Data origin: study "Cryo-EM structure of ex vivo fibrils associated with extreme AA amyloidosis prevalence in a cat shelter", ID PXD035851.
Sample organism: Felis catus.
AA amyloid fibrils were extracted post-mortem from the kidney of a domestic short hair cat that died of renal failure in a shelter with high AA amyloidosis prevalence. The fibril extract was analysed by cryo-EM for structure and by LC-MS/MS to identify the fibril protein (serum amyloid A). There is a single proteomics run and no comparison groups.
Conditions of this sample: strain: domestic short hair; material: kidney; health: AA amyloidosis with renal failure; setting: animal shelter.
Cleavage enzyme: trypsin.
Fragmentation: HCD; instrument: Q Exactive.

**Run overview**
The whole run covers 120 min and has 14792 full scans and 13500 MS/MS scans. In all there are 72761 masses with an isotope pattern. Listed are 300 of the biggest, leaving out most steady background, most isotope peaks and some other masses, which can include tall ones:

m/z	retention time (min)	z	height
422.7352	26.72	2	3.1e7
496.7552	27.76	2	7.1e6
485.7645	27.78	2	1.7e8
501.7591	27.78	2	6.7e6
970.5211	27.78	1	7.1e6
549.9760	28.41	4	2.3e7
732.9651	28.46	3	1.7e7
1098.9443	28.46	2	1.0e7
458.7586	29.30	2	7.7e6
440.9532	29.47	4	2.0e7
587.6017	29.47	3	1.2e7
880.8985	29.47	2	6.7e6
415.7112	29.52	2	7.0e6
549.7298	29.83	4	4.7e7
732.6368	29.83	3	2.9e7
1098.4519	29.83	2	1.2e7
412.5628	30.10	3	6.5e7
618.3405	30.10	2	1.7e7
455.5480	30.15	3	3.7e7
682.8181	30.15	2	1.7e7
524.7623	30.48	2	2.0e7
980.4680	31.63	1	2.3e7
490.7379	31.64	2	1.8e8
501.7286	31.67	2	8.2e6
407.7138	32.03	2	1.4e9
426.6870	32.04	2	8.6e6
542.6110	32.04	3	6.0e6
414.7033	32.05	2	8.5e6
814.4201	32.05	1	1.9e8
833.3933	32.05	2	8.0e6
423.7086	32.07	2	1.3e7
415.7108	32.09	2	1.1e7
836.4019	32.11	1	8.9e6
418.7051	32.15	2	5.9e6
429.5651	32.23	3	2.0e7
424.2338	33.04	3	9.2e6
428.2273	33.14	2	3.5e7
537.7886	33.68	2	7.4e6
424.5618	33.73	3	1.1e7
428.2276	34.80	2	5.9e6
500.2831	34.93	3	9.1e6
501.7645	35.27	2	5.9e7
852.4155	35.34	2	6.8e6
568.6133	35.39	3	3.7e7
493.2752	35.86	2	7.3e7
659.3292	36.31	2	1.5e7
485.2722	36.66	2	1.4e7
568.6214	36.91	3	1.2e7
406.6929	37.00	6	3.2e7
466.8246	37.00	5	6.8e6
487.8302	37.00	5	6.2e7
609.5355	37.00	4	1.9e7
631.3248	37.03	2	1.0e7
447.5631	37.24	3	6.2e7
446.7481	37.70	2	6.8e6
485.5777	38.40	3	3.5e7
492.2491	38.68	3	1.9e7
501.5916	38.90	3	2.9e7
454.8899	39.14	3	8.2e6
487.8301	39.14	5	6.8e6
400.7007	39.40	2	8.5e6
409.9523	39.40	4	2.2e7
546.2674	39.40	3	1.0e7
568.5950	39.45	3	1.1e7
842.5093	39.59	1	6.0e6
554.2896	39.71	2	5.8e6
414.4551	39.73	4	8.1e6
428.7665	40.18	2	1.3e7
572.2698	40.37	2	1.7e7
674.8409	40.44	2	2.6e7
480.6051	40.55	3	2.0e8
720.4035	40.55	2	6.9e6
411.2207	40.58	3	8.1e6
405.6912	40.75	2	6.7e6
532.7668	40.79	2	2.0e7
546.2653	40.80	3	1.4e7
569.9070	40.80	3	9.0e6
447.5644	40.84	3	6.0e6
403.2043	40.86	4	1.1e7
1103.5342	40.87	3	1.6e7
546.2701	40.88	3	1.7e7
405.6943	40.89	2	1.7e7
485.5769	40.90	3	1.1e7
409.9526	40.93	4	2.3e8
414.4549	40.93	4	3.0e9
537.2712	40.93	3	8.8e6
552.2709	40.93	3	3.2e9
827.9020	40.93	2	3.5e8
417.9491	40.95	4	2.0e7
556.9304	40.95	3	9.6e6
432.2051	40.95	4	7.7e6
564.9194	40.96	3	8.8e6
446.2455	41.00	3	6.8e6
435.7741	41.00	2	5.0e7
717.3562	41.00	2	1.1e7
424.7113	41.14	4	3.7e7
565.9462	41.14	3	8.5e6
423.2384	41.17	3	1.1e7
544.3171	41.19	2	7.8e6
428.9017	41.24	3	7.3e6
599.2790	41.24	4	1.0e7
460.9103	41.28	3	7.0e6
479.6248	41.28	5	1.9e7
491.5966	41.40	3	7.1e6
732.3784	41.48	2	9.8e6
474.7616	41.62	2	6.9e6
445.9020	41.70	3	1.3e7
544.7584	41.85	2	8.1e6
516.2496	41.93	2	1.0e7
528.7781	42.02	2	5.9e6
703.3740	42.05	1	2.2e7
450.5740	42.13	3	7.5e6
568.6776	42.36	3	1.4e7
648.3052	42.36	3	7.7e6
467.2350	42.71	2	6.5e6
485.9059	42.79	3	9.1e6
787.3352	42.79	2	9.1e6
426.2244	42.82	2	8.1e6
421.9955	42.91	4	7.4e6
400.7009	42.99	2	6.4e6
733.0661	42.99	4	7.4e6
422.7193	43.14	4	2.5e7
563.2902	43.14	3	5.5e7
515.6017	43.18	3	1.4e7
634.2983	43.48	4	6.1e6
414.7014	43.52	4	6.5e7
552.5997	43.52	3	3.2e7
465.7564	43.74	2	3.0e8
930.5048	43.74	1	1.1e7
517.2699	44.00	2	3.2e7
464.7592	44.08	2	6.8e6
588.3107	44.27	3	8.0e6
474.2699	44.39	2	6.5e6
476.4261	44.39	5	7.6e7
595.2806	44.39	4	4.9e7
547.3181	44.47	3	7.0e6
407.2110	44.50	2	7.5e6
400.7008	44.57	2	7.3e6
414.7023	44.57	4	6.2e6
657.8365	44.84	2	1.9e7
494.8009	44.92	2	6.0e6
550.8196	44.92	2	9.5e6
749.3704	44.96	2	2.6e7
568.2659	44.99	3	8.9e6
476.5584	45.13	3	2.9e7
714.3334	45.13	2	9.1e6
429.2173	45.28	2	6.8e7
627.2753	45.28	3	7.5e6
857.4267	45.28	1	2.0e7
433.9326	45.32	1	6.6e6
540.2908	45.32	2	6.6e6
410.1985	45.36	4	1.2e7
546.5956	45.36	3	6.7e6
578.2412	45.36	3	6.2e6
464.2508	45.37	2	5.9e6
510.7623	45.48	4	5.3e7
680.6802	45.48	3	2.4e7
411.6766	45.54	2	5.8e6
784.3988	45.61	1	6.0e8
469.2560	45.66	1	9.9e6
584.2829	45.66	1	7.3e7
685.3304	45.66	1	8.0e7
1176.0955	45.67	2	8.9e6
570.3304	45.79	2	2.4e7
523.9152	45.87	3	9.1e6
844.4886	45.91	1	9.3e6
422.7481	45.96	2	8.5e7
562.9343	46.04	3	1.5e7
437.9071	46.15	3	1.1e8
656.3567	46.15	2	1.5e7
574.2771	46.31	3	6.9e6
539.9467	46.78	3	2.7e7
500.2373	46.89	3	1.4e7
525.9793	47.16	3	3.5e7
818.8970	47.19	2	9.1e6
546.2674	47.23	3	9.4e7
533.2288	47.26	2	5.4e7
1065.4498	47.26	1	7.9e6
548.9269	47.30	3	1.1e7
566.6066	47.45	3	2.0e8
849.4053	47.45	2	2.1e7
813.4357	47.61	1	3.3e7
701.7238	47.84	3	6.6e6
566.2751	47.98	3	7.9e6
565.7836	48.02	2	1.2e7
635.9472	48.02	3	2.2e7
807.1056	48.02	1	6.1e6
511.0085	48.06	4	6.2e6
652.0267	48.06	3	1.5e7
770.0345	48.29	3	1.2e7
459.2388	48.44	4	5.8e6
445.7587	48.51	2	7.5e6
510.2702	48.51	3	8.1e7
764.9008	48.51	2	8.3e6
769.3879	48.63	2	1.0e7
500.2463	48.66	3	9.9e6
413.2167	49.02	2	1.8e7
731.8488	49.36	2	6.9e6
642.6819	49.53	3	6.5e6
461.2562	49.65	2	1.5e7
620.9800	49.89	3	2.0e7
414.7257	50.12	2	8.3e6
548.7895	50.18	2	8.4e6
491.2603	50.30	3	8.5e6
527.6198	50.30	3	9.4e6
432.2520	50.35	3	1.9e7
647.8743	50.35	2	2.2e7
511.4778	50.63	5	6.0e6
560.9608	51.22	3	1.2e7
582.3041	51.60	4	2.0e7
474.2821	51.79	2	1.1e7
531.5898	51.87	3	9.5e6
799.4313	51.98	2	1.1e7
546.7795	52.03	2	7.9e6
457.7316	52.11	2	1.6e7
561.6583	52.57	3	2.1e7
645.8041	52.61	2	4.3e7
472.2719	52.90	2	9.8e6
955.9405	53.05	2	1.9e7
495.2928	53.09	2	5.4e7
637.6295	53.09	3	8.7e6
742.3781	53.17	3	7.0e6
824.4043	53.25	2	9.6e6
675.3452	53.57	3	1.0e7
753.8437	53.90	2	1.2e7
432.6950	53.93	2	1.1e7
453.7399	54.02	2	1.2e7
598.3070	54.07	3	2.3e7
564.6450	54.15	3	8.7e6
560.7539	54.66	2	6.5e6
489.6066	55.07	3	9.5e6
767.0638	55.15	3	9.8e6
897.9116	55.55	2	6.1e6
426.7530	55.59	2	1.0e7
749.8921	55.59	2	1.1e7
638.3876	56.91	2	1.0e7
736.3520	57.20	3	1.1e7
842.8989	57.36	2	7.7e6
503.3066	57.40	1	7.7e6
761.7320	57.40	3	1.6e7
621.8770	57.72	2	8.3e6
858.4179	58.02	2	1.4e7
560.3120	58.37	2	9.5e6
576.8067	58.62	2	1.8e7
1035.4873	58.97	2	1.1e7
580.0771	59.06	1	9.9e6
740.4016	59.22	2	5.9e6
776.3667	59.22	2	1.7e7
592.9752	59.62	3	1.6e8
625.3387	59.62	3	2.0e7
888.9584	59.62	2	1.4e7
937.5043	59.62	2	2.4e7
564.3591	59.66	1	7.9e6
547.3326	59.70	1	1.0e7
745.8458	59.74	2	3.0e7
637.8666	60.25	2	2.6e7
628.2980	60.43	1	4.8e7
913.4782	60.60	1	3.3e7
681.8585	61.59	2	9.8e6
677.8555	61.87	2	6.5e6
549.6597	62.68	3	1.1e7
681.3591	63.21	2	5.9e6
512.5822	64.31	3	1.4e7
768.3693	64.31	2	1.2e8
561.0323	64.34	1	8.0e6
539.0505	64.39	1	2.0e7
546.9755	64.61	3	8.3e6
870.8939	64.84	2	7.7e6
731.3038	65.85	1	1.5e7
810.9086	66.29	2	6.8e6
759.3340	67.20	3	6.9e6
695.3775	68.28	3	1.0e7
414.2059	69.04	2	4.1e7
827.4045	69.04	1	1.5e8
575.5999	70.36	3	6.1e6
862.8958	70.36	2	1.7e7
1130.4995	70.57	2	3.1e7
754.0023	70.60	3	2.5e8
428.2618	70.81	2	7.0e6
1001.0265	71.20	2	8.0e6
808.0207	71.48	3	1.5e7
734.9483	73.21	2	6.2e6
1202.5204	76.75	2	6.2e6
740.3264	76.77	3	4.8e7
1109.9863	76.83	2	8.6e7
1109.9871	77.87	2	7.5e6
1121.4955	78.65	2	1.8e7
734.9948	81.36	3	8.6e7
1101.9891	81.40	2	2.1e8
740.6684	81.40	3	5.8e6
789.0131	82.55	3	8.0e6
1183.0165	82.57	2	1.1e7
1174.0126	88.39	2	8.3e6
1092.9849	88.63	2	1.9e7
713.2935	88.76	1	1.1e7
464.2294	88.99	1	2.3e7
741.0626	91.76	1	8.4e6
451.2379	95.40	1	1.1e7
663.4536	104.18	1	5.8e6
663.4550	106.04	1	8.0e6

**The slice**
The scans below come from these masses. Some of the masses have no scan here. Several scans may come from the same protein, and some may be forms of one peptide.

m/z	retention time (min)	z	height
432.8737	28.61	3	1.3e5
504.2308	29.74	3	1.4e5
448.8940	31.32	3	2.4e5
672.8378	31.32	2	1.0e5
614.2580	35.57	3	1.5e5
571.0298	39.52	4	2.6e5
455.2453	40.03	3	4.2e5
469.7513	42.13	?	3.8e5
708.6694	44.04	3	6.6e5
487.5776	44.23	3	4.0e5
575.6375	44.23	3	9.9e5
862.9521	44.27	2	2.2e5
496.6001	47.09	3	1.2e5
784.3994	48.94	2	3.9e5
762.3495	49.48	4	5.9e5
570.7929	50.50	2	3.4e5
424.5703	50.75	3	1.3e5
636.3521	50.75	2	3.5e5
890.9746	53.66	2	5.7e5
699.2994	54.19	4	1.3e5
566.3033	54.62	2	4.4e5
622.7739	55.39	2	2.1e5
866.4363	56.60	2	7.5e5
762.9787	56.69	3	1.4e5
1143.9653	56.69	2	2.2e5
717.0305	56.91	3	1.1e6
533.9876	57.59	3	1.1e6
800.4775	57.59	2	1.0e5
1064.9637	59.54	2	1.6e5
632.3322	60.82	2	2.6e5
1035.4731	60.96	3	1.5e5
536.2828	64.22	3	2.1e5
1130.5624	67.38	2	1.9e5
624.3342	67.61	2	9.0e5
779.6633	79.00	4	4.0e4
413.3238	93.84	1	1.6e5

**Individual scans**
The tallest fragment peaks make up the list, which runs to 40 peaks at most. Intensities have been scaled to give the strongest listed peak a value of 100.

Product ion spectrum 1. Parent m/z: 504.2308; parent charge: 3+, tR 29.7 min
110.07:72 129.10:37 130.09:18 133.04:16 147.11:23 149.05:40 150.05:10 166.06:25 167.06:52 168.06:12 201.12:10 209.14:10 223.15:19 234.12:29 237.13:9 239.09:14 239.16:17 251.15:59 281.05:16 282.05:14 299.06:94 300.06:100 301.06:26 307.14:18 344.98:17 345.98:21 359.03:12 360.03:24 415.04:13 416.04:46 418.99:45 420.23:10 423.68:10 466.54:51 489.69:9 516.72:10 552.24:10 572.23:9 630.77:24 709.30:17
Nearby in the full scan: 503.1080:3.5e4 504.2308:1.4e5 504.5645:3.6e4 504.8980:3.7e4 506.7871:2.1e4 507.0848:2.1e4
Proposed sequence: LHVEGEHC(+57.02)ELC(+57.02)K
Match confidence: 0.99
From: Laminin subunit beta 1 (LAMB1, A0ABI7X5Y1)
Interpreted peaks:
immonium H	110.07
y1-H2O	129.10
y1-NH3	130.09
immonium C(cam)	133.04
y1	147.11
a2	223.15
b2	251.15
y2	307.14
y3	420.23
y6++	423.68
y11+++	466.54
y8++	516.72
y9-H2O++	572.23
y10++	630.77
y5	709.30

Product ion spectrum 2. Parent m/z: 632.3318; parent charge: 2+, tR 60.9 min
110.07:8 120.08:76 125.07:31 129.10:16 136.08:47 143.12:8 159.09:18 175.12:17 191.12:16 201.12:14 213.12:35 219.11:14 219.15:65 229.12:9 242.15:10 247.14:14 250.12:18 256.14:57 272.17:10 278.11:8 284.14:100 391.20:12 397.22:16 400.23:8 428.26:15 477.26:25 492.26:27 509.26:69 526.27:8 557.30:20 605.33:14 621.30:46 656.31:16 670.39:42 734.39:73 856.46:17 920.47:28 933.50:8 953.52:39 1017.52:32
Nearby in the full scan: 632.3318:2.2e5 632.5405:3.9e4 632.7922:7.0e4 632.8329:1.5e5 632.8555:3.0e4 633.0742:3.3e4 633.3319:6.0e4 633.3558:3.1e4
Proposed sequence: FVPWIEGIM(+15.99)R
Match confidence: 0.99
From: Plasminogen (PLG, A0ABI7ZLQ3)
Interpreted peaks:
immonium F	120.08
immonium W	159.09
y1	175.12
a2	219.15
b2	247.14
int. PW-CO	256.14
int. PW	284.14
int. PWI	397.22
y4-CH4SO	428.26
y8-CH4SO++	477.26
y4	492.26
y8++	509.26
int. PWIE	526.27
y5-CH4SO	557.30
y5	621.30
y6-CH4SO	670.39
y6	734.39
y7-CH4SO	856.46
y7	920.47
y8-CH4SO	953.52
y8	1017.52

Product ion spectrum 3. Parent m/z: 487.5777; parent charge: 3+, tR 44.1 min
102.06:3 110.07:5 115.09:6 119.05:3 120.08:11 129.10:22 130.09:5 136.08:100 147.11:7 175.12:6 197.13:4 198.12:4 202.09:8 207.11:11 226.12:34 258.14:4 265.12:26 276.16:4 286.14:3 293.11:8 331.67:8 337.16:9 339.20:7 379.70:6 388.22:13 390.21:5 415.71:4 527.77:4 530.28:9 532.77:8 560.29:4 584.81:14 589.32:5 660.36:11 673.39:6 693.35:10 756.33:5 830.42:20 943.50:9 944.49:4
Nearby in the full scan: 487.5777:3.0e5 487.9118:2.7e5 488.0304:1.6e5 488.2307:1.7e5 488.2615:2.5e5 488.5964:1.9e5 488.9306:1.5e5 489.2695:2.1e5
Proposed sequence: YEPQLPDRWEK
Match confidence: 0.99
From: Laminin subunit beta 1 (LAMB1, A0ABI7X5Y1)
Interpreted peaks:
immonium E	102.06
y1-H2O	129.10
y1-NH3	130.09
immonium Y	136.08
y1	147.11
int. PQ-CO	198.12
int. PQ	226.12
y2-H2O	258.14
a2	265.12
y2	276.16
b2	293.11
int. PQL	339.20
y9+++	390.21
y6++	415.71
y8-NH3++	527.77
y9++	584.81
y6	830.42
y7	943.50

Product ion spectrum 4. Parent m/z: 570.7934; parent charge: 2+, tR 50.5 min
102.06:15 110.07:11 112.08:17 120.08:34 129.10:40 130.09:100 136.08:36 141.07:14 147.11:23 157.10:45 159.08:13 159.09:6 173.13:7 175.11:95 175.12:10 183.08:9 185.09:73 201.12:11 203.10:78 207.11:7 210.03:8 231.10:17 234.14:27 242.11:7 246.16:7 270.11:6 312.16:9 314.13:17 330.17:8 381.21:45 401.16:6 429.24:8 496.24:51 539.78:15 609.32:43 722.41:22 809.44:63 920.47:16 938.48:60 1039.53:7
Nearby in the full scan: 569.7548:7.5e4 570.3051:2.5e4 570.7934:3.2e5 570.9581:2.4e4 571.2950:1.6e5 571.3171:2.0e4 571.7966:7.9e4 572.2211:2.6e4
Proposed sequence: TTESLIDFSK
Match confidence: 0.99
From: 3-hydroxyacyl-CoA dehydrogenase (HADH, A0ABI7YAW0)
Interpreted peaks:
immonium E	102.06
immonium F	120.08
y1-H2O	129.10
y1-NH3	130.09
y1	147.11
int. SL-CO	173.13
a2	175.11
b2-H2O	185.09
int. SL	201.12
b2	203.10
int. TE	231.10
y2	234.14
int. ESL-H2O	312.16
b3-H2O	314.13
int. ESL	330.17
y3	381.21
b4-H2O	401.16
int. SLID	429.24
y4	496.24
y5	609.32
y6	722.41
y7	809.44
y8-H2O	920.47
y8	938.48
y9	1039.53

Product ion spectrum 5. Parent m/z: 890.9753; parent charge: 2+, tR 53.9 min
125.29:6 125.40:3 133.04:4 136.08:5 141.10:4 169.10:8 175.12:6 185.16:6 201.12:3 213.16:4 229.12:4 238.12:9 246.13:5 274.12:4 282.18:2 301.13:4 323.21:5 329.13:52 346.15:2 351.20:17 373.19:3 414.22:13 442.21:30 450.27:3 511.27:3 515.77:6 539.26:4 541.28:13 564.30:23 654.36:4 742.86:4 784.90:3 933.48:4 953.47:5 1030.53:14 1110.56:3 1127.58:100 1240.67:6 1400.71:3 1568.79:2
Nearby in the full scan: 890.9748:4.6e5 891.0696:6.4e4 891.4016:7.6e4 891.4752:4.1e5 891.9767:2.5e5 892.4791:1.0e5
Proposed sequence: VIPAC(+57.02)LPPPNYVVADR
Match confidence: 0.90
From: Plasminogen (PLG, A0ABI7ZLQ3)
Interpreted peaks:
immonium C(cam)	133.04
immonium Y	136.08
int. PA-CO	141.10
int. PA	169.10
y1	175.12
a2	185.16
b2	213.16
int. C(+57.02)L-CO	246.13
int. C(+57.02)L	274.12
int. IPA	282.18
int. PAC(+57.02)	329.13
int. IPAC(+57.02)	442.21
y9++	515.77
int. PAC(+57.02)LP	539.26
b5	541.28
y10++	564.30
b6	654.36
y14++	784.90
y8	933.48
y9	1030.53
y10-NH3	1110.56
y10	1127.58
y11	1240.67
y12	1400.71
y14	1568.79

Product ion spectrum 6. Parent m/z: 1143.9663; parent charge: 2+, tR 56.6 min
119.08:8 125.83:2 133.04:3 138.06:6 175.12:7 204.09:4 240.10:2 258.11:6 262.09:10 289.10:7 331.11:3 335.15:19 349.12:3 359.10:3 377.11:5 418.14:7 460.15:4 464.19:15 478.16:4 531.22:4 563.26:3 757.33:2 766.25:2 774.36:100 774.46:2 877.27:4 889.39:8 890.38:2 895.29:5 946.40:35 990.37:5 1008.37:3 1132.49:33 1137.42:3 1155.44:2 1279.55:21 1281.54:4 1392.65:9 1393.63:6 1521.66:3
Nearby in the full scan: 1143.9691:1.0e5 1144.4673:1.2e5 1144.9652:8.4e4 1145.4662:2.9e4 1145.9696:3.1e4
Proposed sequence: TC(+57.02)SEC(+57.02)QELFWGDPNVEC(+57.02)R
Match confidence: 0.99
From: Laminin subunit beta 1 (LAMB1, A0ABI7X5Y1)
Interpreted peaks:
immonium C(cam)	133.04
y1	175.12
int. QE-H2O	240.10
int. QE	258.11
b2	262.09
int. C(+57.02)Q	289.10
b3-H2O	331.11
y2	335.15
b3	349.12
int. C(+57.02)SE-H2O	359.10
int. C(+57.02)SE	377.11
int. EC(+57.02)Q	418.14
b4-H2O	460.15
y3	464.19
b4	478.16
int. C(+57.02)QEL	531.22
y4	563.26
y6-NH3	757.33
b6	766.25
y6	774.36
b7-H2O	877.27
y7	889.39
b7	895.29
y8	946.40
b8-H2O	990.37
b8	1008.37
y9	1132.49
b9-H2O	1137.42
b9	1155.44
y10	1279.55
y11	1392.65

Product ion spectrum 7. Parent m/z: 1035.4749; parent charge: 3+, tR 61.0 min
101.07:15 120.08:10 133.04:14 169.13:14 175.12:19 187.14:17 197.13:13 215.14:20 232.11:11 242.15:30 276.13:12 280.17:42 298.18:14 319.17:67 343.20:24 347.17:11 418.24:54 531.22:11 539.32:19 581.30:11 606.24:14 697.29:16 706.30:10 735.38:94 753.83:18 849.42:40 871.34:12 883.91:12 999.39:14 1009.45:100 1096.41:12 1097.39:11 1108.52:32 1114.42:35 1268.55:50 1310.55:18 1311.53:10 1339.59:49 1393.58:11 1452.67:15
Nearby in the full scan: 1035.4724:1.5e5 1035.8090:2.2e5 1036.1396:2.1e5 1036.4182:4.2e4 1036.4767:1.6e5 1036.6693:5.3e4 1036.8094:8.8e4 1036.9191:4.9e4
Proposed sequence: QFANSC(+57.02)YQDPVTLQLAC(+57.02)VC(+57.02)NPGYVGSR
Match confidence: 0.99
From: Laminin subunit beta 1 (LAMB1, A0ABI7X5Y1)
Interpreted peaks:
a1	101.07
immonium F	120.08
immonium C(cam)	133.04
int. PV-CO	169.13
y1	175.12
int. TL-CO	187.14
int. PV	197.13
int. TL	215.14
int. LQ	242.15
b2	276.13
int. PVT-H2O	280.17
int. PVT	298.18
y3	319.17
int. TLQ	343.20
b3	347.17
y4	418.24
b5-NH3	531.22
int. PVTLQ	539.32
y5	581.30
y7	735.38
y8	849.42
b7	871.34
b8	999.39
y9	1009.45
b9-H2O	1096.41
b9-NH3	1097.39
y10	1108.52
b9	1114.42
y11	1268.55
b11	1310.55
y12	1339.59
b12-H2O	1393.58
y13	1452.67

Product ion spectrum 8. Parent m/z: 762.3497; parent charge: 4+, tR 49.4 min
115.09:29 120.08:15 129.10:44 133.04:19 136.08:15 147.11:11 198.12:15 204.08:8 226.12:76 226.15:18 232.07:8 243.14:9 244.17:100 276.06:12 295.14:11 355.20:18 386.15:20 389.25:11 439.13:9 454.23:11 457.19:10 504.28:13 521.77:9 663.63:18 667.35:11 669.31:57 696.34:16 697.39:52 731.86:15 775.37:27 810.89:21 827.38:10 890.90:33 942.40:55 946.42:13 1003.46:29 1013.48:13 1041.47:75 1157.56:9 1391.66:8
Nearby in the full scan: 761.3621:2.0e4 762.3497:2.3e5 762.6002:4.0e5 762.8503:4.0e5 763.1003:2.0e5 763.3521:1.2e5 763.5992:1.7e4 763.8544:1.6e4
Proposed sequence: KLFDYC(+57.02)DVPQC(+57.02)ASASFDC(+57.02)GKPQVEPK
Match confidence: 0.99
From: Plasminogen (PLG, A0ABI7ZLQ3)
Interpreted peaks:
immonium F	120.08
y1-H2O	129.10
immonium C(cam)	133.04
immonium Y	136.08
y1	147.11
int. PQ-CO	198.12
int. C(+57.02)A-CO	204.08
int. PQ	226.12
y2-H2O	226.15
int. C(+57.02)A	232.07
y2	244.17
int. C(+57.02)D	276.06
y3-H2O	355.20
int. PQC(+57.02)	386.15
b3	389.25
int. DYC(+57.02)	439.13
int. PQVE	454.23
int. PQC(+57.02)A	457.19
b4	504.28
y9++	521.77
b5	667.35
y18+++	669.31
y12++	696.34
y6	697.39
y13++	731.86
y14++	775.37
y15++	810.89
b6	827.38
y16++	890.90
b7	942.40
y17-NH3++	946.42
y18++	1003.46
a8	1013.48
b8	1041.47
y10	1157.56
y12	1391.66

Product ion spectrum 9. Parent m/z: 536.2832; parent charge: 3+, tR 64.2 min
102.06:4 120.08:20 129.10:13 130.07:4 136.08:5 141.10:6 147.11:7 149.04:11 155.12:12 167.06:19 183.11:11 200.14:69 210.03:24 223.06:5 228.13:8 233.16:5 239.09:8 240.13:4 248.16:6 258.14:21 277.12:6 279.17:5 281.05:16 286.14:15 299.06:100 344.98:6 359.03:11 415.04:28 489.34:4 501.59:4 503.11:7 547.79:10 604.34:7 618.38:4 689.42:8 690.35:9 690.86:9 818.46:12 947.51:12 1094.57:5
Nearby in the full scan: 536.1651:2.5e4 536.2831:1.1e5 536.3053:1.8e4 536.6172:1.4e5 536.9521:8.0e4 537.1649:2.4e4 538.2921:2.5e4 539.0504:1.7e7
Proposed sequence: NIGDLFEEAEKLTK
Match confidence: 0.99
From: Laminin subunit beta 1 (LAMB1, A0ABI7X5Y1)
Interpreted peaks:
immonium E	102.06
immonium F	120.08
y1-H2O	129.10
y1	147.11
a2	200.14
b2	228.13
y2	248.16
int. IGD	286.14
y4	489.34
y9++	547.79
y10++	604.34
y5	618.38
y6	689.42
y12++	690.35
y7	818.46
y8	947.51
y9	1094.57

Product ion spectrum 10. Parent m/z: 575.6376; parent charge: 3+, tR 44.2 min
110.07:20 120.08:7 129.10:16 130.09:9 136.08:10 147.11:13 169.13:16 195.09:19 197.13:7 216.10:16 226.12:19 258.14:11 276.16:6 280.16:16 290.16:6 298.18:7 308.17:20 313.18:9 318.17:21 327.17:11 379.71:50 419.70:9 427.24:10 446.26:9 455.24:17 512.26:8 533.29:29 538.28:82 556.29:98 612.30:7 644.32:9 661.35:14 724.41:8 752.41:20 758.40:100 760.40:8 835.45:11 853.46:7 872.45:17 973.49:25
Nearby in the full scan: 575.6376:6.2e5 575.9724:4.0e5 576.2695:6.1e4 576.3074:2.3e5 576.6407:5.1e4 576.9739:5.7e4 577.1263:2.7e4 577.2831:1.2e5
Proposed sequence: HGIFTPVTNPQSGLEK
Match confidence: 0.99
From: Plasminogen (PLG, A0ABI7ZLQ3)
Interpreted peaks:
immonium H	110.07
immonium F	120.08
y1-H2O	129.10
y1-NH3	130.09
y1	147.11
int. PV-CO	169.13
b2	195.09
int. PV	197.13
int. TN	216.10
int. PQ	226.12
y2-H2O	258.14
y2	276.16
int. TPV-H2O	280.16
b3-H2O	290.16
int. TPV	298.18
b3	308.17
b6-H2O++	318.17
b6++	327.17
y7++	379.71
b8++	427.24
y4	446.26
b4	455.24
y5	533.29
b5-H2O	538.28
b5	556.29
int. PQSGLE	612.30
y6-NH3	644.32
y6	661.35
a7	724.41
b7	752.41
y7	758.40
b8-H2O	835.45
b8	853.46
y8	872.45
y9	973.49

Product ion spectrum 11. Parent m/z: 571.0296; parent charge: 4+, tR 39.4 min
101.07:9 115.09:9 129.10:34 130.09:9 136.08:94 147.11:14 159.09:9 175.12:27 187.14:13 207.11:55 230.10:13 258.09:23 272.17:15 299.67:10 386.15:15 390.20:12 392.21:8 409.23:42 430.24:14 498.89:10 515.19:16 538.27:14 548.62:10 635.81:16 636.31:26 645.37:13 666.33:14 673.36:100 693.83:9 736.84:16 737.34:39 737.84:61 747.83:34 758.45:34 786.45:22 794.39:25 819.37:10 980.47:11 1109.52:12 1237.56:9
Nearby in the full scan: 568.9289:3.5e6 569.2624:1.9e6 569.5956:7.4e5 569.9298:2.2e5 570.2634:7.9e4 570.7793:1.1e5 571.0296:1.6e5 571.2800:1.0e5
Proposed sequence: RATTVSGIPC(+57.02)QEWGAQEPHR picked at isotope +1
Match confidence: 0.99
From: Plasminogen (PLG, A0ABI7ZLQ3)
Interpreted peaks:
immonium Q	101.07
immonium W	159.09
y1	175.12
b4-NH3++	207.11
int. PC(+57.02)-CO	230.10
int. PC(+57.02)	258.09
b6-H2O++	299.67
int. PC(+57.02)Q	386.15
y3-NH3	392.21
y3	409.23
b4	430.24
y12+++	498.89
int. PC(+57.02)QE	515.19
y4	538.27
a7	645.37
y5	666.33
b7	673.36
y12++	747.83
a8	758.45
b8	786.45
y7	794.39
y8	980.47
y9	1109.52
y10	1237.56

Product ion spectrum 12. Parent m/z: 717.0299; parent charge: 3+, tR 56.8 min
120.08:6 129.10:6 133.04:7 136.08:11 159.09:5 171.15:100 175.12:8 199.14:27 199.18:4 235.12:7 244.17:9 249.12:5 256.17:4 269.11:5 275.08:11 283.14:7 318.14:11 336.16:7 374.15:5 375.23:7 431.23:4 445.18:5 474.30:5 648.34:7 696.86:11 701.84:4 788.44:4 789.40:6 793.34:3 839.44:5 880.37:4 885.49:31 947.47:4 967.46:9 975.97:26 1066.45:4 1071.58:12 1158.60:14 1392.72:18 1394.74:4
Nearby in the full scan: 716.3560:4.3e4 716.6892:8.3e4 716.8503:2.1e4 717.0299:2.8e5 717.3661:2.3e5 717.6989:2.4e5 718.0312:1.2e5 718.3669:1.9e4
Proposed sequence: VVGGC(+57.02)VANPHSWPWQVSLR
Match confidence: 0.99
From: Plasminogen (PLG, A0ABI7ZLQ3)
Interpreted peaks:
immonium C(cam)	133.04
immonium W	159.09
a2	171.15
y1	175.12
b2	199.14
int. PH	235.12
b3	256.17
int. GGC(+57.02)	275.08
int. ANP	283.14
int. VGGC(+57.02)	374.15
y3	375.23
y4	474.30
y10++	648.34
y11++	696.86
y6	788.44
y13++	789.40
y7	885.49
y16++	947.47
y17-NH3++	967.46
y17++	975.97
y8	1071.58
y9	1158.60
y11	1392.72

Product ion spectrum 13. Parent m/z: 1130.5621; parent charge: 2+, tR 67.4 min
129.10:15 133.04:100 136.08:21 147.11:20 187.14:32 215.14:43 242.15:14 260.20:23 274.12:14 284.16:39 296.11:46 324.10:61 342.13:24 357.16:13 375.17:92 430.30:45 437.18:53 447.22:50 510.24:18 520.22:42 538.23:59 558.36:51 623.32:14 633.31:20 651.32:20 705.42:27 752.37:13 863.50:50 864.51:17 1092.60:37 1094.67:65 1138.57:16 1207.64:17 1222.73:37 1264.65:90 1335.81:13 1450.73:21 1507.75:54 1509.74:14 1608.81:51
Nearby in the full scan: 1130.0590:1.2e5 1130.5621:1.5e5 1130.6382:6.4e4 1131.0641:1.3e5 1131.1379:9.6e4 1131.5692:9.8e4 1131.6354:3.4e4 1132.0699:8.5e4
Proposed sequence: TLC(+57.02)YITGWGDTQGTFGAGLLK picked at isotope +1
Match confidence: 0.99
From: Plasminogen (PLG, A0ABI7ZLQ3)
Interpreted peaks:
y1-H2O	129.10
immonium C(cam)	133.04
immonium Y	136.08
y1	147.11
a2	187.14
b2	215.14
int. AGL	242.15
y2	260.20
int. LC(+57.02)	274.12
int. C(+57.02)Y-CO	296.11
int. C(+57.02)Y	324.10
b3-H2O	357.16
b3	375.17
y4	430.30
int. LC(+57.02)Y	437.18
b4-H2O	520.22
b4	538.23
y6	558.36
a5	623.32
b5-H2O	633.31
b5	651.32
y7	705.42
b6	752.37
y9	863.50
y11	1092.60
y12	1207.64
y13	1264.65
y14	1450.73
y15	1507.75
y16	1608.81

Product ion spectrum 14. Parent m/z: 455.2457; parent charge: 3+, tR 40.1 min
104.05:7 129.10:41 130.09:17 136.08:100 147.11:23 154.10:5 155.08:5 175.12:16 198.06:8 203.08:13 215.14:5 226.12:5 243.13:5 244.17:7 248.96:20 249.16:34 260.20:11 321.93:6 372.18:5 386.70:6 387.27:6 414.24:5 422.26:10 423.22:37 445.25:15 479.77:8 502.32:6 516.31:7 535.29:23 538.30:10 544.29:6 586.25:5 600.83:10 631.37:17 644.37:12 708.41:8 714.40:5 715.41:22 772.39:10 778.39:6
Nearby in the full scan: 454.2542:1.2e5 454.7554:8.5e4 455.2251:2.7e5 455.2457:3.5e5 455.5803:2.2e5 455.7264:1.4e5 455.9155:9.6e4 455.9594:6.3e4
Proposed sequence: YLEDKAQELVR
Match confidence: 0.99
From: Laminin subunit beta 1 (LAMB1, A0ABI7X5Y1)
Interpreted peaks:
immonium Y	136.08
y1	175.12
int. LE-CO	215.14
int. LE	243.13
a2	249.16
y3	387.27
y7++	422.26
y8++	479.77
y4	516.31
y9-H2O++	535.29
y9++	544.29
y10++	600.83
y5	644.37
y6	715.41

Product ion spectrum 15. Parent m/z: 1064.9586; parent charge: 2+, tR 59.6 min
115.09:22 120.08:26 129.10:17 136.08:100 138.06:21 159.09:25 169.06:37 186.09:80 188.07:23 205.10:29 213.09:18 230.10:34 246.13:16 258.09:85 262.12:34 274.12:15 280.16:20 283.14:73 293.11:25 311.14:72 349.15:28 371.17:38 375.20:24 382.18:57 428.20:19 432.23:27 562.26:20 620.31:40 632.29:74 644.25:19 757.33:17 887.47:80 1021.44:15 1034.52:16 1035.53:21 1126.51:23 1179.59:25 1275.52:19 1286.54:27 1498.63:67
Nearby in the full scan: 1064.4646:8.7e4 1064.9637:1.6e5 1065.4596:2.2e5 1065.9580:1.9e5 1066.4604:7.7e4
Proposed sequence: YFAYDC(+57.02)EGSFPGISTGPMK picked at isotope +2
Match confidence: 0.90
From: Laminin subunit beta 1 (LAMB1, A0ABI7X5Y1)
Interpreted peaks:
immonium F	120.08
y1-H2O	129.10
immonium Y	136.08
a2	283.14
b2	311.14
y3	375.20
b3	382.18
y4	432.23
y6	620.31
y9	887.47
y10	1034.52
y10 M+1	1035.53

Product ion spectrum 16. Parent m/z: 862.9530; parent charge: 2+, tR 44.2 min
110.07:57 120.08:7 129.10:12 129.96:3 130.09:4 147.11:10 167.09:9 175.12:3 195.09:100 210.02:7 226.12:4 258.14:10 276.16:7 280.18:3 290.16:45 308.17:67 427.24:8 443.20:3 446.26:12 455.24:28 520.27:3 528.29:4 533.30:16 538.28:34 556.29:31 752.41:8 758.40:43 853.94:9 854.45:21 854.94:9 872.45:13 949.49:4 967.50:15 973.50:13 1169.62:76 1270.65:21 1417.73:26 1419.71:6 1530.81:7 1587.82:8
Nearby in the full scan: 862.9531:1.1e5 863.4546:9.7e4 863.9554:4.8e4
The same neutral mass as scan 10, at another charge and at about the same time. Shared peaks include that scan's b7, y1, y2, y4, y5, y7, y8 and y9.
Proposed sequence: HGIFTPVTNPQSGLEK
Match confidence: 0.99
From: Plasminogen (PLG, A0ABI7ZLQ3)
Interpreted peaks:
immonium H	110.07
immonium F	120.08
y1-H2O	129.10
y1-NH3	130.09
y1	147.11
a2	167.09
b2	195.09
int. PQ	226.12
y2-H2O	258.14
y2	276.16
a3	280.18
b3-H2O	290.16
b3	308.17
a4	427.24
y4	446.26
b4	455.24
a5	528.29
y5	533.30
b5-H2O	538.28
b5	556.29
b7	752.41
y7	758.40
precursor-H2O++	853.94
y8	872.45
b9-H2O	949.49
b9	967.50
y9	973.50
y11	1169.62
y12	1270.65
y13	1417.73
y14	1530.81

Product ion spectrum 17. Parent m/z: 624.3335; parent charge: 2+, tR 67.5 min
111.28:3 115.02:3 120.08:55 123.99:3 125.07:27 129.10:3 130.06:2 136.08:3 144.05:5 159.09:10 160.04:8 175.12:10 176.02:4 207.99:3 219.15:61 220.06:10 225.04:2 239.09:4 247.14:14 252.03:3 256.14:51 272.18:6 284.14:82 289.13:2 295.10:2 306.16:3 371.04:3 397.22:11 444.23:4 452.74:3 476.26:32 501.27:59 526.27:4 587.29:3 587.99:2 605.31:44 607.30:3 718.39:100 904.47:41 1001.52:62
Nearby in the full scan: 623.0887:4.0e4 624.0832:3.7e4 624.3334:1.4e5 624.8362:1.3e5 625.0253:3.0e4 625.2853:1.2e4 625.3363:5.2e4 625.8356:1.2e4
Relative to scan 2, this peptide measures about 16.00 Da lighter. The peaks in common include that scan's b2 and y1. Moved by the same mass: that scan's y4 to 476.26, y5 to 605.31, y6 to 718.39, y7 to 904.47, y8 to 1001.52.
Proposed sequence: FVPWIEGIMR
Match confidence: 0.99
From: Plasminogen (PLG, A0ABI7ZLQ3)
Interpreted peaks:
immonium F	120.08
immonium W	159.09
y1	175.12
a2	219.15
b2	247.14
int. PW-CO	256.14
int. PW	284.14
y2-NH3	289.13
y2	306.16
int. PWI	397.22
y7-NH3++	444.23
y7++	452.74
y4	476.26
y8++	501.27
int. PWIE	526.27
y5-H2O	587.29
y5	605.31
y6	718.39
y7	904.47
y8	1001.52

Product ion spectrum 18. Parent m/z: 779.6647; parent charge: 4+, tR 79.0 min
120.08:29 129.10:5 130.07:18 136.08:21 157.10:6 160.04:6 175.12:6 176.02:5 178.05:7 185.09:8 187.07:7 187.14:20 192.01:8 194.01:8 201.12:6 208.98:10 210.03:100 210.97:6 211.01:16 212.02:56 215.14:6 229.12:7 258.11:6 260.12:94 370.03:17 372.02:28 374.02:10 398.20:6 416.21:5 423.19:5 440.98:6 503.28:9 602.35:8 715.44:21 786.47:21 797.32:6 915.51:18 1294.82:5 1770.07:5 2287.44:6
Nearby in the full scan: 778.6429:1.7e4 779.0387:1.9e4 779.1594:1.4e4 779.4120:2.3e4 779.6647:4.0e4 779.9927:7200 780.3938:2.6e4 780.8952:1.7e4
Proposed sequence: TLNSISTSTDAASVVHSTDLVVEAIVENLK picked at isotope +2
Match confidence: 0.60
From: 3-hydroxyacyl-CoA dehydrogenase (HADH, A0ABI7YAW0), if the peptide is right
Interpreted peaks:
y1-H2O	129.10
a2	187.14
b2	215.14
b4-H2O	398.20
b4	416.21
y4	503.28
y5	602.35
y6	715.44
y7	786.47
y8	915.51

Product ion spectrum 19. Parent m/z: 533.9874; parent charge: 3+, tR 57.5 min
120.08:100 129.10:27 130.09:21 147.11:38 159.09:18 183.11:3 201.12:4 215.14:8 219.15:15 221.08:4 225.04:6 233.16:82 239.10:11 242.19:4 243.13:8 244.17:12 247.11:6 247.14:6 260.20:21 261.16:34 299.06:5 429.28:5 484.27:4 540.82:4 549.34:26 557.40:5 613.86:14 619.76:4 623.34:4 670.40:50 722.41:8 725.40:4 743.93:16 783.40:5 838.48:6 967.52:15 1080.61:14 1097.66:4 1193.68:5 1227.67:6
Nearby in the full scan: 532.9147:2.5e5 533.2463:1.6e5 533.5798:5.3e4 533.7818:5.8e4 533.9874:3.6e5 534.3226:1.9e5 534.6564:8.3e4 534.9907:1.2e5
Proposed sequence: LFLEPTRADIALLK
Match confidence: 0.99
From: Plasminogen (PLG, A0ABI7ZLQ3)
Interpreted peaks:
immonium F	120.08
y1-H2O	129.10
y1-NH3	130.09
y1	147.11
int. LE-CO	215.14
a2	233.16
y2-H2O	242.19
int. LE	243.13
y2	260.20
b2	261.16
y10-NH3++	540.82
y10++	549.34
y5	557.40
y11++	613.86
y12++	670.40
y13++	743.93
y10	1097.66
b11	1227.67

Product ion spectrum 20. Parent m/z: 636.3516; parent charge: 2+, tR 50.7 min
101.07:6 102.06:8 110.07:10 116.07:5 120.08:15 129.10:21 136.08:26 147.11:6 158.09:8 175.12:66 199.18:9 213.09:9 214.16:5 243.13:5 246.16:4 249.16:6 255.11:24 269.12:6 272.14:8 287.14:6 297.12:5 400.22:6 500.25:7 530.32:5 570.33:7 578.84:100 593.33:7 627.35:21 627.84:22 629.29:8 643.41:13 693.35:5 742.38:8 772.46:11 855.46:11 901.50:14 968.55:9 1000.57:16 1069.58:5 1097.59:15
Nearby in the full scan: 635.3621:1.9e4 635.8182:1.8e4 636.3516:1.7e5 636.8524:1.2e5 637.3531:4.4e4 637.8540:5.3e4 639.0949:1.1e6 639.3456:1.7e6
Proposed sequence: DRVEELLLER
Match confidence: 0.99
From: Laminin subunit beta 1 (LAMB1, A0ABI7X5Y1)
Interpreted peaks:
immonium E	102.06
y1-NH3	158.09
y1	175.12
int. EL	243.13
b2-NH3	255.11
b2	272.14
y2-NH3	287.14
y3-NH3	400.22
b4	500.25
y9-NH3++	570.33
y9++	578.84
precursor-NH3++	627.84
b5	629.29
y5	643.41
b6	742.38
y6	772.46
b7	855.46
y7	901.50
b8	968.55
y8	1000.57
a9	1069.58
b9	1097.59

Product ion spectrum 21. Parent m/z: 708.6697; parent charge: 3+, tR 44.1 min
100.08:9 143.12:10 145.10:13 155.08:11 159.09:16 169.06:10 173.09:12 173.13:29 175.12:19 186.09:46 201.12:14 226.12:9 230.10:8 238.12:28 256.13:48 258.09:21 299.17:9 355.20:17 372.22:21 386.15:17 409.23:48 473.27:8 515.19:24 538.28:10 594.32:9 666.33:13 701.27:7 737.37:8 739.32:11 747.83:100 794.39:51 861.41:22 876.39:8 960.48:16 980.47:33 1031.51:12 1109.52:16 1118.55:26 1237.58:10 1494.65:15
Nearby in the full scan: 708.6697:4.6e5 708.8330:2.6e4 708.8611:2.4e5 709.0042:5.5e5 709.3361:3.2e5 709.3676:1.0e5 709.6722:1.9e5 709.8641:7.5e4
Proposed sequence: ATTVSGIPC(+57.02)QEWGAQEPHR
Match confidence: 0.99
From: Plasminogen (PLG, A0ABI7ZLQ3)
Interpreted peaks:
a2	145.10
b2-H2O	155.08
immonium W	159.09
b2	173.09
int. TV-CO	173.13
y1	175.12
int. TV	201.12
int. PC(+57.02)-CO	230.10
b3-H2O	256.13
int. PC(+57.02)	258.09
b4-H2O	355.20
int. PC(+57.02)Q	386.15
y3	409.23
int. PC(+57.02)QE	515.19
y4	538.28
y5	666.33
int. PC(+57.02)QEW	701.27
y6	737.37
y12-NH3++	739.32
y12++	747.83
y7	794.39
y15++	876.39
y8	980.47
y9	1109.52
y10	1237.58
y12	1494.65

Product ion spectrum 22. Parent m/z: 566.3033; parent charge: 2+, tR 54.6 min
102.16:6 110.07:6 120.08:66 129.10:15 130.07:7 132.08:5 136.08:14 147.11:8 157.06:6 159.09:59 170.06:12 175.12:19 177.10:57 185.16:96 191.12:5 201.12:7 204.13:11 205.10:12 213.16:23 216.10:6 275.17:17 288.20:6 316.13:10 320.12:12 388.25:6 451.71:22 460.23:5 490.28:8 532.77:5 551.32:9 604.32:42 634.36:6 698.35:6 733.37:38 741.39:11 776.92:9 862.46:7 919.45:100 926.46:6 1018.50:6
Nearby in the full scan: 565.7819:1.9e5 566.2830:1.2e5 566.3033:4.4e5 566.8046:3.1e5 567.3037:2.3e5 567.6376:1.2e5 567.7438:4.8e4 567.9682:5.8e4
Proposed sequence: LVWENAMIR
Match confidence: 0.99
From: Extracellular matrix protein 1 (ECM1, A0ABI7ZTE5)
Interpreted peaks:
immonium W	159.09
y1	175.12
a2	185.16
b2	213.16
y2	288.20
int. WE	316.13
y7-NH3++	451.71
y7++	460.23
y4	490.28
y5	604.32
y6	733.37
y7	919.45
Probable second peptide in the scan: GFDLM(+15.99)YIAGK (2+, m/z 565.78): y1 147.11, y2 204.13, b2 205.10, y3 275.17, b3 320.12, y4 388.25, y5 551.32, y6 698.35, y8 926.46

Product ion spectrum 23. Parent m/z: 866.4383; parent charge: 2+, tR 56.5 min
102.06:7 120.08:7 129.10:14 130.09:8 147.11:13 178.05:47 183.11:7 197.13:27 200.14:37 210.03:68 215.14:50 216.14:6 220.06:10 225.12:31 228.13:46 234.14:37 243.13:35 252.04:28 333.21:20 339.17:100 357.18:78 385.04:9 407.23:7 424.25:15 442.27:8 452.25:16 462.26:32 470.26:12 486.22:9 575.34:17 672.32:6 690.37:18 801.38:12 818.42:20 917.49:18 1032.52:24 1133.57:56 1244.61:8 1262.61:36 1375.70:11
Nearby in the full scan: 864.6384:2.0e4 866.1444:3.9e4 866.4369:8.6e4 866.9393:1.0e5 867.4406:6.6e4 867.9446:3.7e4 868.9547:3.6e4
Proposed sequence: ELNLETDVQDIEVSK
Match confidence: 0.99
From: Plasminogen (PLG, A0ABI7ZLQ3)
Interpreted peaks:
a1	102.06
y1-H2O	129.10
y1-NH3	130.09
y1	147.11
int. LN-CO	200.14
a2	215.14
b2-H2O	225.12
int. LN	228.13
y2	234.14
b2	243.13
y3	333.21
b3-H2O	339.17
b3	357.18
a4	442.27
b4-H2O	452.25
y4	462.26
b4	470.26
int. QDIE	486.22
y5	575.34
y6	690.37
y7	818.42
y8	917.49
y9	1032.52
y10	1133.57
y11-H2O	1244.61
y11	1262.61
y12	1375.70

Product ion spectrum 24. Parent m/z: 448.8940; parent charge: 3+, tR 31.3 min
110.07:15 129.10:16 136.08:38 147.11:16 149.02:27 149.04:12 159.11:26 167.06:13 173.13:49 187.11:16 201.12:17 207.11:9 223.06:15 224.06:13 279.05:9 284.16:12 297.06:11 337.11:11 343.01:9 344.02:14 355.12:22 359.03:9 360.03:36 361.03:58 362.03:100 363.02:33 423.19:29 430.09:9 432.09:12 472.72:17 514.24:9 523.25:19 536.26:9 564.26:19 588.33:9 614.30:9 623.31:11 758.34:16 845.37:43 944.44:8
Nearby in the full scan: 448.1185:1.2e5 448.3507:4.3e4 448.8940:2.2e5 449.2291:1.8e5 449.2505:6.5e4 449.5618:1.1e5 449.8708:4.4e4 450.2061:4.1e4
Proposed sequence: VSLTVSGHTC(+57.02)QR
Match confidence: 0.99
From: Plasminogen (PLG, A0ABI7ZLQ3)
Interpreted peaks:
immonium H	110.07
a2	159.11
b2	187.11
y7++	423.19
y8++	472.72
y9-H2O++	514.24
y9++	523.25
y4	564.26
y11-H2O++	614.30
y11++	623.31
y6	758.34
y7	845.37
y8	944.44

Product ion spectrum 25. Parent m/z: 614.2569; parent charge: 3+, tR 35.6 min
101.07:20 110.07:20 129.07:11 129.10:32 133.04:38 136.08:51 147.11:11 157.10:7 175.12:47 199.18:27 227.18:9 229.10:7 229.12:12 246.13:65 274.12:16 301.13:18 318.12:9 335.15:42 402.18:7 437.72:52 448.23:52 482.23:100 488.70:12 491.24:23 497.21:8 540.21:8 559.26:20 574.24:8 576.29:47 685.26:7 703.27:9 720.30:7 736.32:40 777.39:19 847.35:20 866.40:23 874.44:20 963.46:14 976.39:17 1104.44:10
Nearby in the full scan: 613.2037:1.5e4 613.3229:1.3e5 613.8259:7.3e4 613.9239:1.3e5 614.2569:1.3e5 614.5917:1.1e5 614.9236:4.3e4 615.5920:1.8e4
Proposed sequence: C(+57.02)LYHTEGDQC(+57.02)QLC(+57.02)R picked at isotope +1
Match confidence: 0.99
From: Laminin subunit beta 1 (LAMB1, A0ABI7X5Y1)
Interpreted peaks:
immonium Q	101.07
immonium H	110.07
a1	133.04
immonium Y	136.08
y1	175.12
a2	246.13
b2	274.12
int. YH	301.13
y2-NH3	318.12
y2	335.15
int. YHT	402.18
y3	448.23
b8++	488.70
y4-NH3	559.26
b4	574.24
y4	576.29
y5	736.32
y6-NH3	847.35
b8	976.39
b9	1104.44

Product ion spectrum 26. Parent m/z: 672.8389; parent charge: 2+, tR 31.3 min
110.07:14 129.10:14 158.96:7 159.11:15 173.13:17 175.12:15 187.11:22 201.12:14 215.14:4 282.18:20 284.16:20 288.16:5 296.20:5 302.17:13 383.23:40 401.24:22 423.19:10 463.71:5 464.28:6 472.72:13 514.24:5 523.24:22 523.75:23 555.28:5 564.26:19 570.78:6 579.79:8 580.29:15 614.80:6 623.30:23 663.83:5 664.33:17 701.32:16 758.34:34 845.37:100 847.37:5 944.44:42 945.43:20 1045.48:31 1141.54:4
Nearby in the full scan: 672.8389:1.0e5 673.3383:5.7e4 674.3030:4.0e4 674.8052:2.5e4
The same neutral mass as scan 24, in a different charge state and at about the same time. Shared peaks include that scan's y4, y6, y7, y7++, y8, y8++, y9++ and y11++.
Proposed sequence: VSLTVSGHTC(+57.02)QR
Match confidence: 0.99
From: Plasminogen (PLG, A0ABI7ZLQ3)
Interpreted peaks:
immonium H	110.07
a2	159.11
int. SL-CO	173.13
y1	175.12
b2	187.11
int. SL	201.12
int. LT	215.14
b3-H2O	282.18
int. SLT-H2O	284.16
int. TVS	288.16
int. SLT	302.17
b4-H2O	383.23
b4	401.24
y7++	423.19
y8-H2O++	463.71
y8++	472.72
y9-H2O++	514.24
y9++	523.24
y9++ M+1	523.75
y4	564.26
y10-H2O++	570.78
y10++	579.79
y11++	623.30
precursor-H2O++	663.83
precursor-NH3++	664.33
y5	701.32
y6	758.34
y7	845.37
y8	944.44
y9	1045.48
y10-NH3	1141.54

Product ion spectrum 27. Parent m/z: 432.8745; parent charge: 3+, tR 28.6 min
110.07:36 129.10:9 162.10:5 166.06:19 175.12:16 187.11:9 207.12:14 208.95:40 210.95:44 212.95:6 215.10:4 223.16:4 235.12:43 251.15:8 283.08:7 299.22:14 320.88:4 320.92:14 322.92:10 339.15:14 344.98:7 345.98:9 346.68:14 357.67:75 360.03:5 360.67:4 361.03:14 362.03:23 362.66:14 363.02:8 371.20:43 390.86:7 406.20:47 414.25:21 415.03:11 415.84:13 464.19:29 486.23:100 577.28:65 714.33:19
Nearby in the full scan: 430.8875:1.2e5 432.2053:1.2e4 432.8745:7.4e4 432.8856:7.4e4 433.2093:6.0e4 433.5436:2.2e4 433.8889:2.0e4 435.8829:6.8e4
Proposed sequence: DVRDPHLC(+57.02)ER
Match confidence: 0.99
From: Laminin subunit beta 1 (LAMB1, A0ABI7X5Y1)
Interpreted peaks:
immonium H	110.07
y1	175.12
a2	187.11
int. PH-CO	207.12
b2	215.10
int. HL-CO	223.16
int. PH	235.12
int. HL	251.15
y5++	357.67
b6++	360.67
b3	371.20
y6++	406.20
y3	464.19
b4	486.23
y4	577.28
y5	714.33

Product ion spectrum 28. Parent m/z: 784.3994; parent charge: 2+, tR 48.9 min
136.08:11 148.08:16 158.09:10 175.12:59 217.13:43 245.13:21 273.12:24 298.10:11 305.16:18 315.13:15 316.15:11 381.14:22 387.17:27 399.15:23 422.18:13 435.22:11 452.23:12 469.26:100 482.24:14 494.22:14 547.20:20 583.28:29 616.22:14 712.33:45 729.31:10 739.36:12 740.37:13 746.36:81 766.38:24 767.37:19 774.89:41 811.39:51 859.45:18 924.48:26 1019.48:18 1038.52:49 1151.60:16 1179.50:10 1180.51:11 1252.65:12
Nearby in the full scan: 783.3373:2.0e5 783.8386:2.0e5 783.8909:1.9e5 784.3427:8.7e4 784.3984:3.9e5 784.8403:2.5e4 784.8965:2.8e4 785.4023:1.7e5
Proposed sequence: QGETLNLVETGYSR picked at isotope +1
Match confidence: 0.90
From: Extracellular matrix protein 1 (ECM1, A0ABI7ZTE5)
Interpreted peaks:
immonium Y	136.08
a2	158.09
y1	175.12
y2-NH3	245.13
b3-NH3	298.10
b3	315.13
b4-NH3	399.15
y4	482.24
y5	583.28
y6	712.33
b7-NH3	739.36
precursor-H2O++	774.89
y7	811.39
y8	924.48
y9	1038.52
y10	1151.60
y11	1252.65

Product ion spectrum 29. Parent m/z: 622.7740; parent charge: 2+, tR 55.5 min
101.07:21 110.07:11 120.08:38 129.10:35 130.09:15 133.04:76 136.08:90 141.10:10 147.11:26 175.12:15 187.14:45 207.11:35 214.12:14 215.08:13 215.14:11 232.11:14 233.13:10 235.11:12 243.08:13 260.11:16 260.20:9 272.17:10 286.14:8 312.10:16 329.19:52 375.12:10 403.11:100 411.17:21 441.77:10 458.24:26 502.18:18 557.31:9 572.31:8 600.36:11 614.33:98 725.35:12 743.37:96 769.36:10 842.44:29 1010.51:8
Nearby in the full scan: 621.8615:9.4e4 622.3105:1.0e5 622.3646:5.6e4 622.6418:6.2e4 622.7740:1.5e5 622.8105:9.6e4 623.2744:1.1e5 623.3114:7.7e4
Proposed sequence: C(+39.99)VC(+57.02)VEGVEGPR
Match confidence: 0.75
From: Laminin subunit beta 1 (LAMB1, A0ABI7X5Y1), if the peptide is right
Interpreted peaks:
immonium C(cam)	133.04
y1	175.12
a2	215.08
int. VC(+57.02)-CO	232.11
b2	243.08
int. VC(+57.02)	260.11
y2	272.17
int. VEG	286.14
y3	329.19
a3	375.12
b3	403.11
y4	458.24
b4	502.18
y5	557.31
y6	614.33
y7-H2O	725.35
y7	743.37
y8	842.44

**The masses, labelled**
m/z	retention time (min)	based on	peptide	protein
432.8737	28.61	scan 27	DVRDPHLC(+57.02)ER	LAMB1
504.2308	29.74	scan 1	LHVEGEHC(+57.02)ELC(+57.02)K	LAMB1
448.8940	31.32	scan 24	VSLTVSGHTC(+57.02)QR	PLG
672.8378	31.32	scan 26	VSLTVSGHTC(+57.02)QR	PLG
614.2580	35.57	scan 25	C(+57.02)LYHTEGDQC(+57.02)QLC(+57.02)R picked at isotope +1	LAMB1
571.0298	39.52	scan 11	RATTVSGIPC(+57.02)QEWGAQEPHR picked at isotope +1	PLG
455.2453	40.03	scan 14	YLEDKAQELVR	LAMB1
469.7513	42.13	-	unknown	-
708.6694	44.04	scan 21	ATTVSGIPC(+57.02)QEWGAQEPHR	PLG
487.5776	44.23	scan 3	YEPQLPDRWEK	LAMB1
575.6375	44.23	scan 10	HGIFTPVTNPQSGLEK	PLG
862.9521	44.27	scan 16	HGIFTPVTNPQSGLEK	PLG
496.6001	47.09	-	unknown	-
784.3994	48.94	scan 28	QGETLNLVETGYSR picked at isotope +1	ECM1
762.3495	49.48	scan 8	KLFDYC(+57.02)DVPQC(+57.02)ASASFDC(+57.02)GKPQVEPK	PLG
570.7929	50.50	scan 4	TTESLIDFSK	HADH
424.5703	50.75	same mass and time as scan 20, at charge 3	DRVEELLLER	LAMB1
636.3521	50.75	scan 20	DRVEELLLER	LAMB1
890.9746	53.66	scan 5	VIPAC(+57.02)LPPPNYVVADR	PLG
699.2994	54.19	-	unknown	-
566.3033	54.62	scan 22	LVWENAMIR	ECM1
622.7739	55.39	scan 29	C(+39.99)VC(+57.02)VEGVEGPR (uncertain)	LAMB1, if the peptide is right
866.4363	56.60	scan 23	ELNLETDVQDIEVSK	PLG
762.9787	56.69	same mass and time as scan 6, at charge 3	TC(+57.02)SEC(+57.02)QELFWGDPNVEC(+57.02)R	LAMB1
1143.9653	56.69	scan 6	TC(+57.02)SEC(+57.02)QELFWGDPNVEC(+57.02)R	LAMB1
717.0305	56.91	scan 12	VVGGC(+57.02)VANPHSWPWQVSLR	PLG
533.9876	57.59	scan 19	LFLEPTRADIALLK	PLG
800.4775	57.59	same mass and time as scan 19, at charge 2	LFLEPTRADIALLK	PLG
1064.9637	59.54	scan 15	YFAYDC(+57.02)EGSFPGISTGPMK picked at isotope +2	LAMB1
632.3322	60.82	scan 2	FVPWIEGIM(+15.99)R	PLG
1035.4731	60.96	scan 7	QFANSC(+57.02)YQDPVTLQLAC(+57.02)VC(+57.02)NPGYVGSR	LAMB1
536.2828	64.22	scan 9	NIGDLFEEAEKLTK	LAMB1
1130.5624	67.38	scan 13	TLC(+57.02)YITGWGDTQGTFGAGLLK picked at isotope +1	PLG
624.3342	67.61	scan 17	FVPWIEGIMR	PLG
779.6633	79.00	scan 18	TLNSISTSTDAASVVHSTDLVVEAIVENLK picked at isotope +2 (uncertain)	HADH, if the peptide is right
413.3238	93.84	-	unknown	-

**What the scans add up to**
- Scans 1, 3, 6, 7, 9, 14, 15, 20, 25 and 27: 10 peptides of Laminin subunit beta 1 (LAMB1, A0ABI7X5Y1). These scans cover residues 165-183, 388-397, 430-441, 616-626, 928-954, 1000-1013, 1113-1130, 1245-1258, 1354-1363 and 1753-1763 of its 1786 residues. Scan 29 may belong here too.
- Scans 2, 5, 8, 10, 11, 12, 13, 16, 17, 19, 21, 23, 24 and 26: 11 peptides of Plasminogen (PLG, A0ABI7ZLQ3). These scans cover residues 287-298, 495-530, 552-577, 583-601, 644-672, 683-719 and 801-810 of its 812 residues.
- Scans 22 and 28: 2 peptides of Extracellular matrix protein 1 (ECM1, A0ABI7ZTE5). These scans cover residues 194-207 and 223-231 of its 528 residues.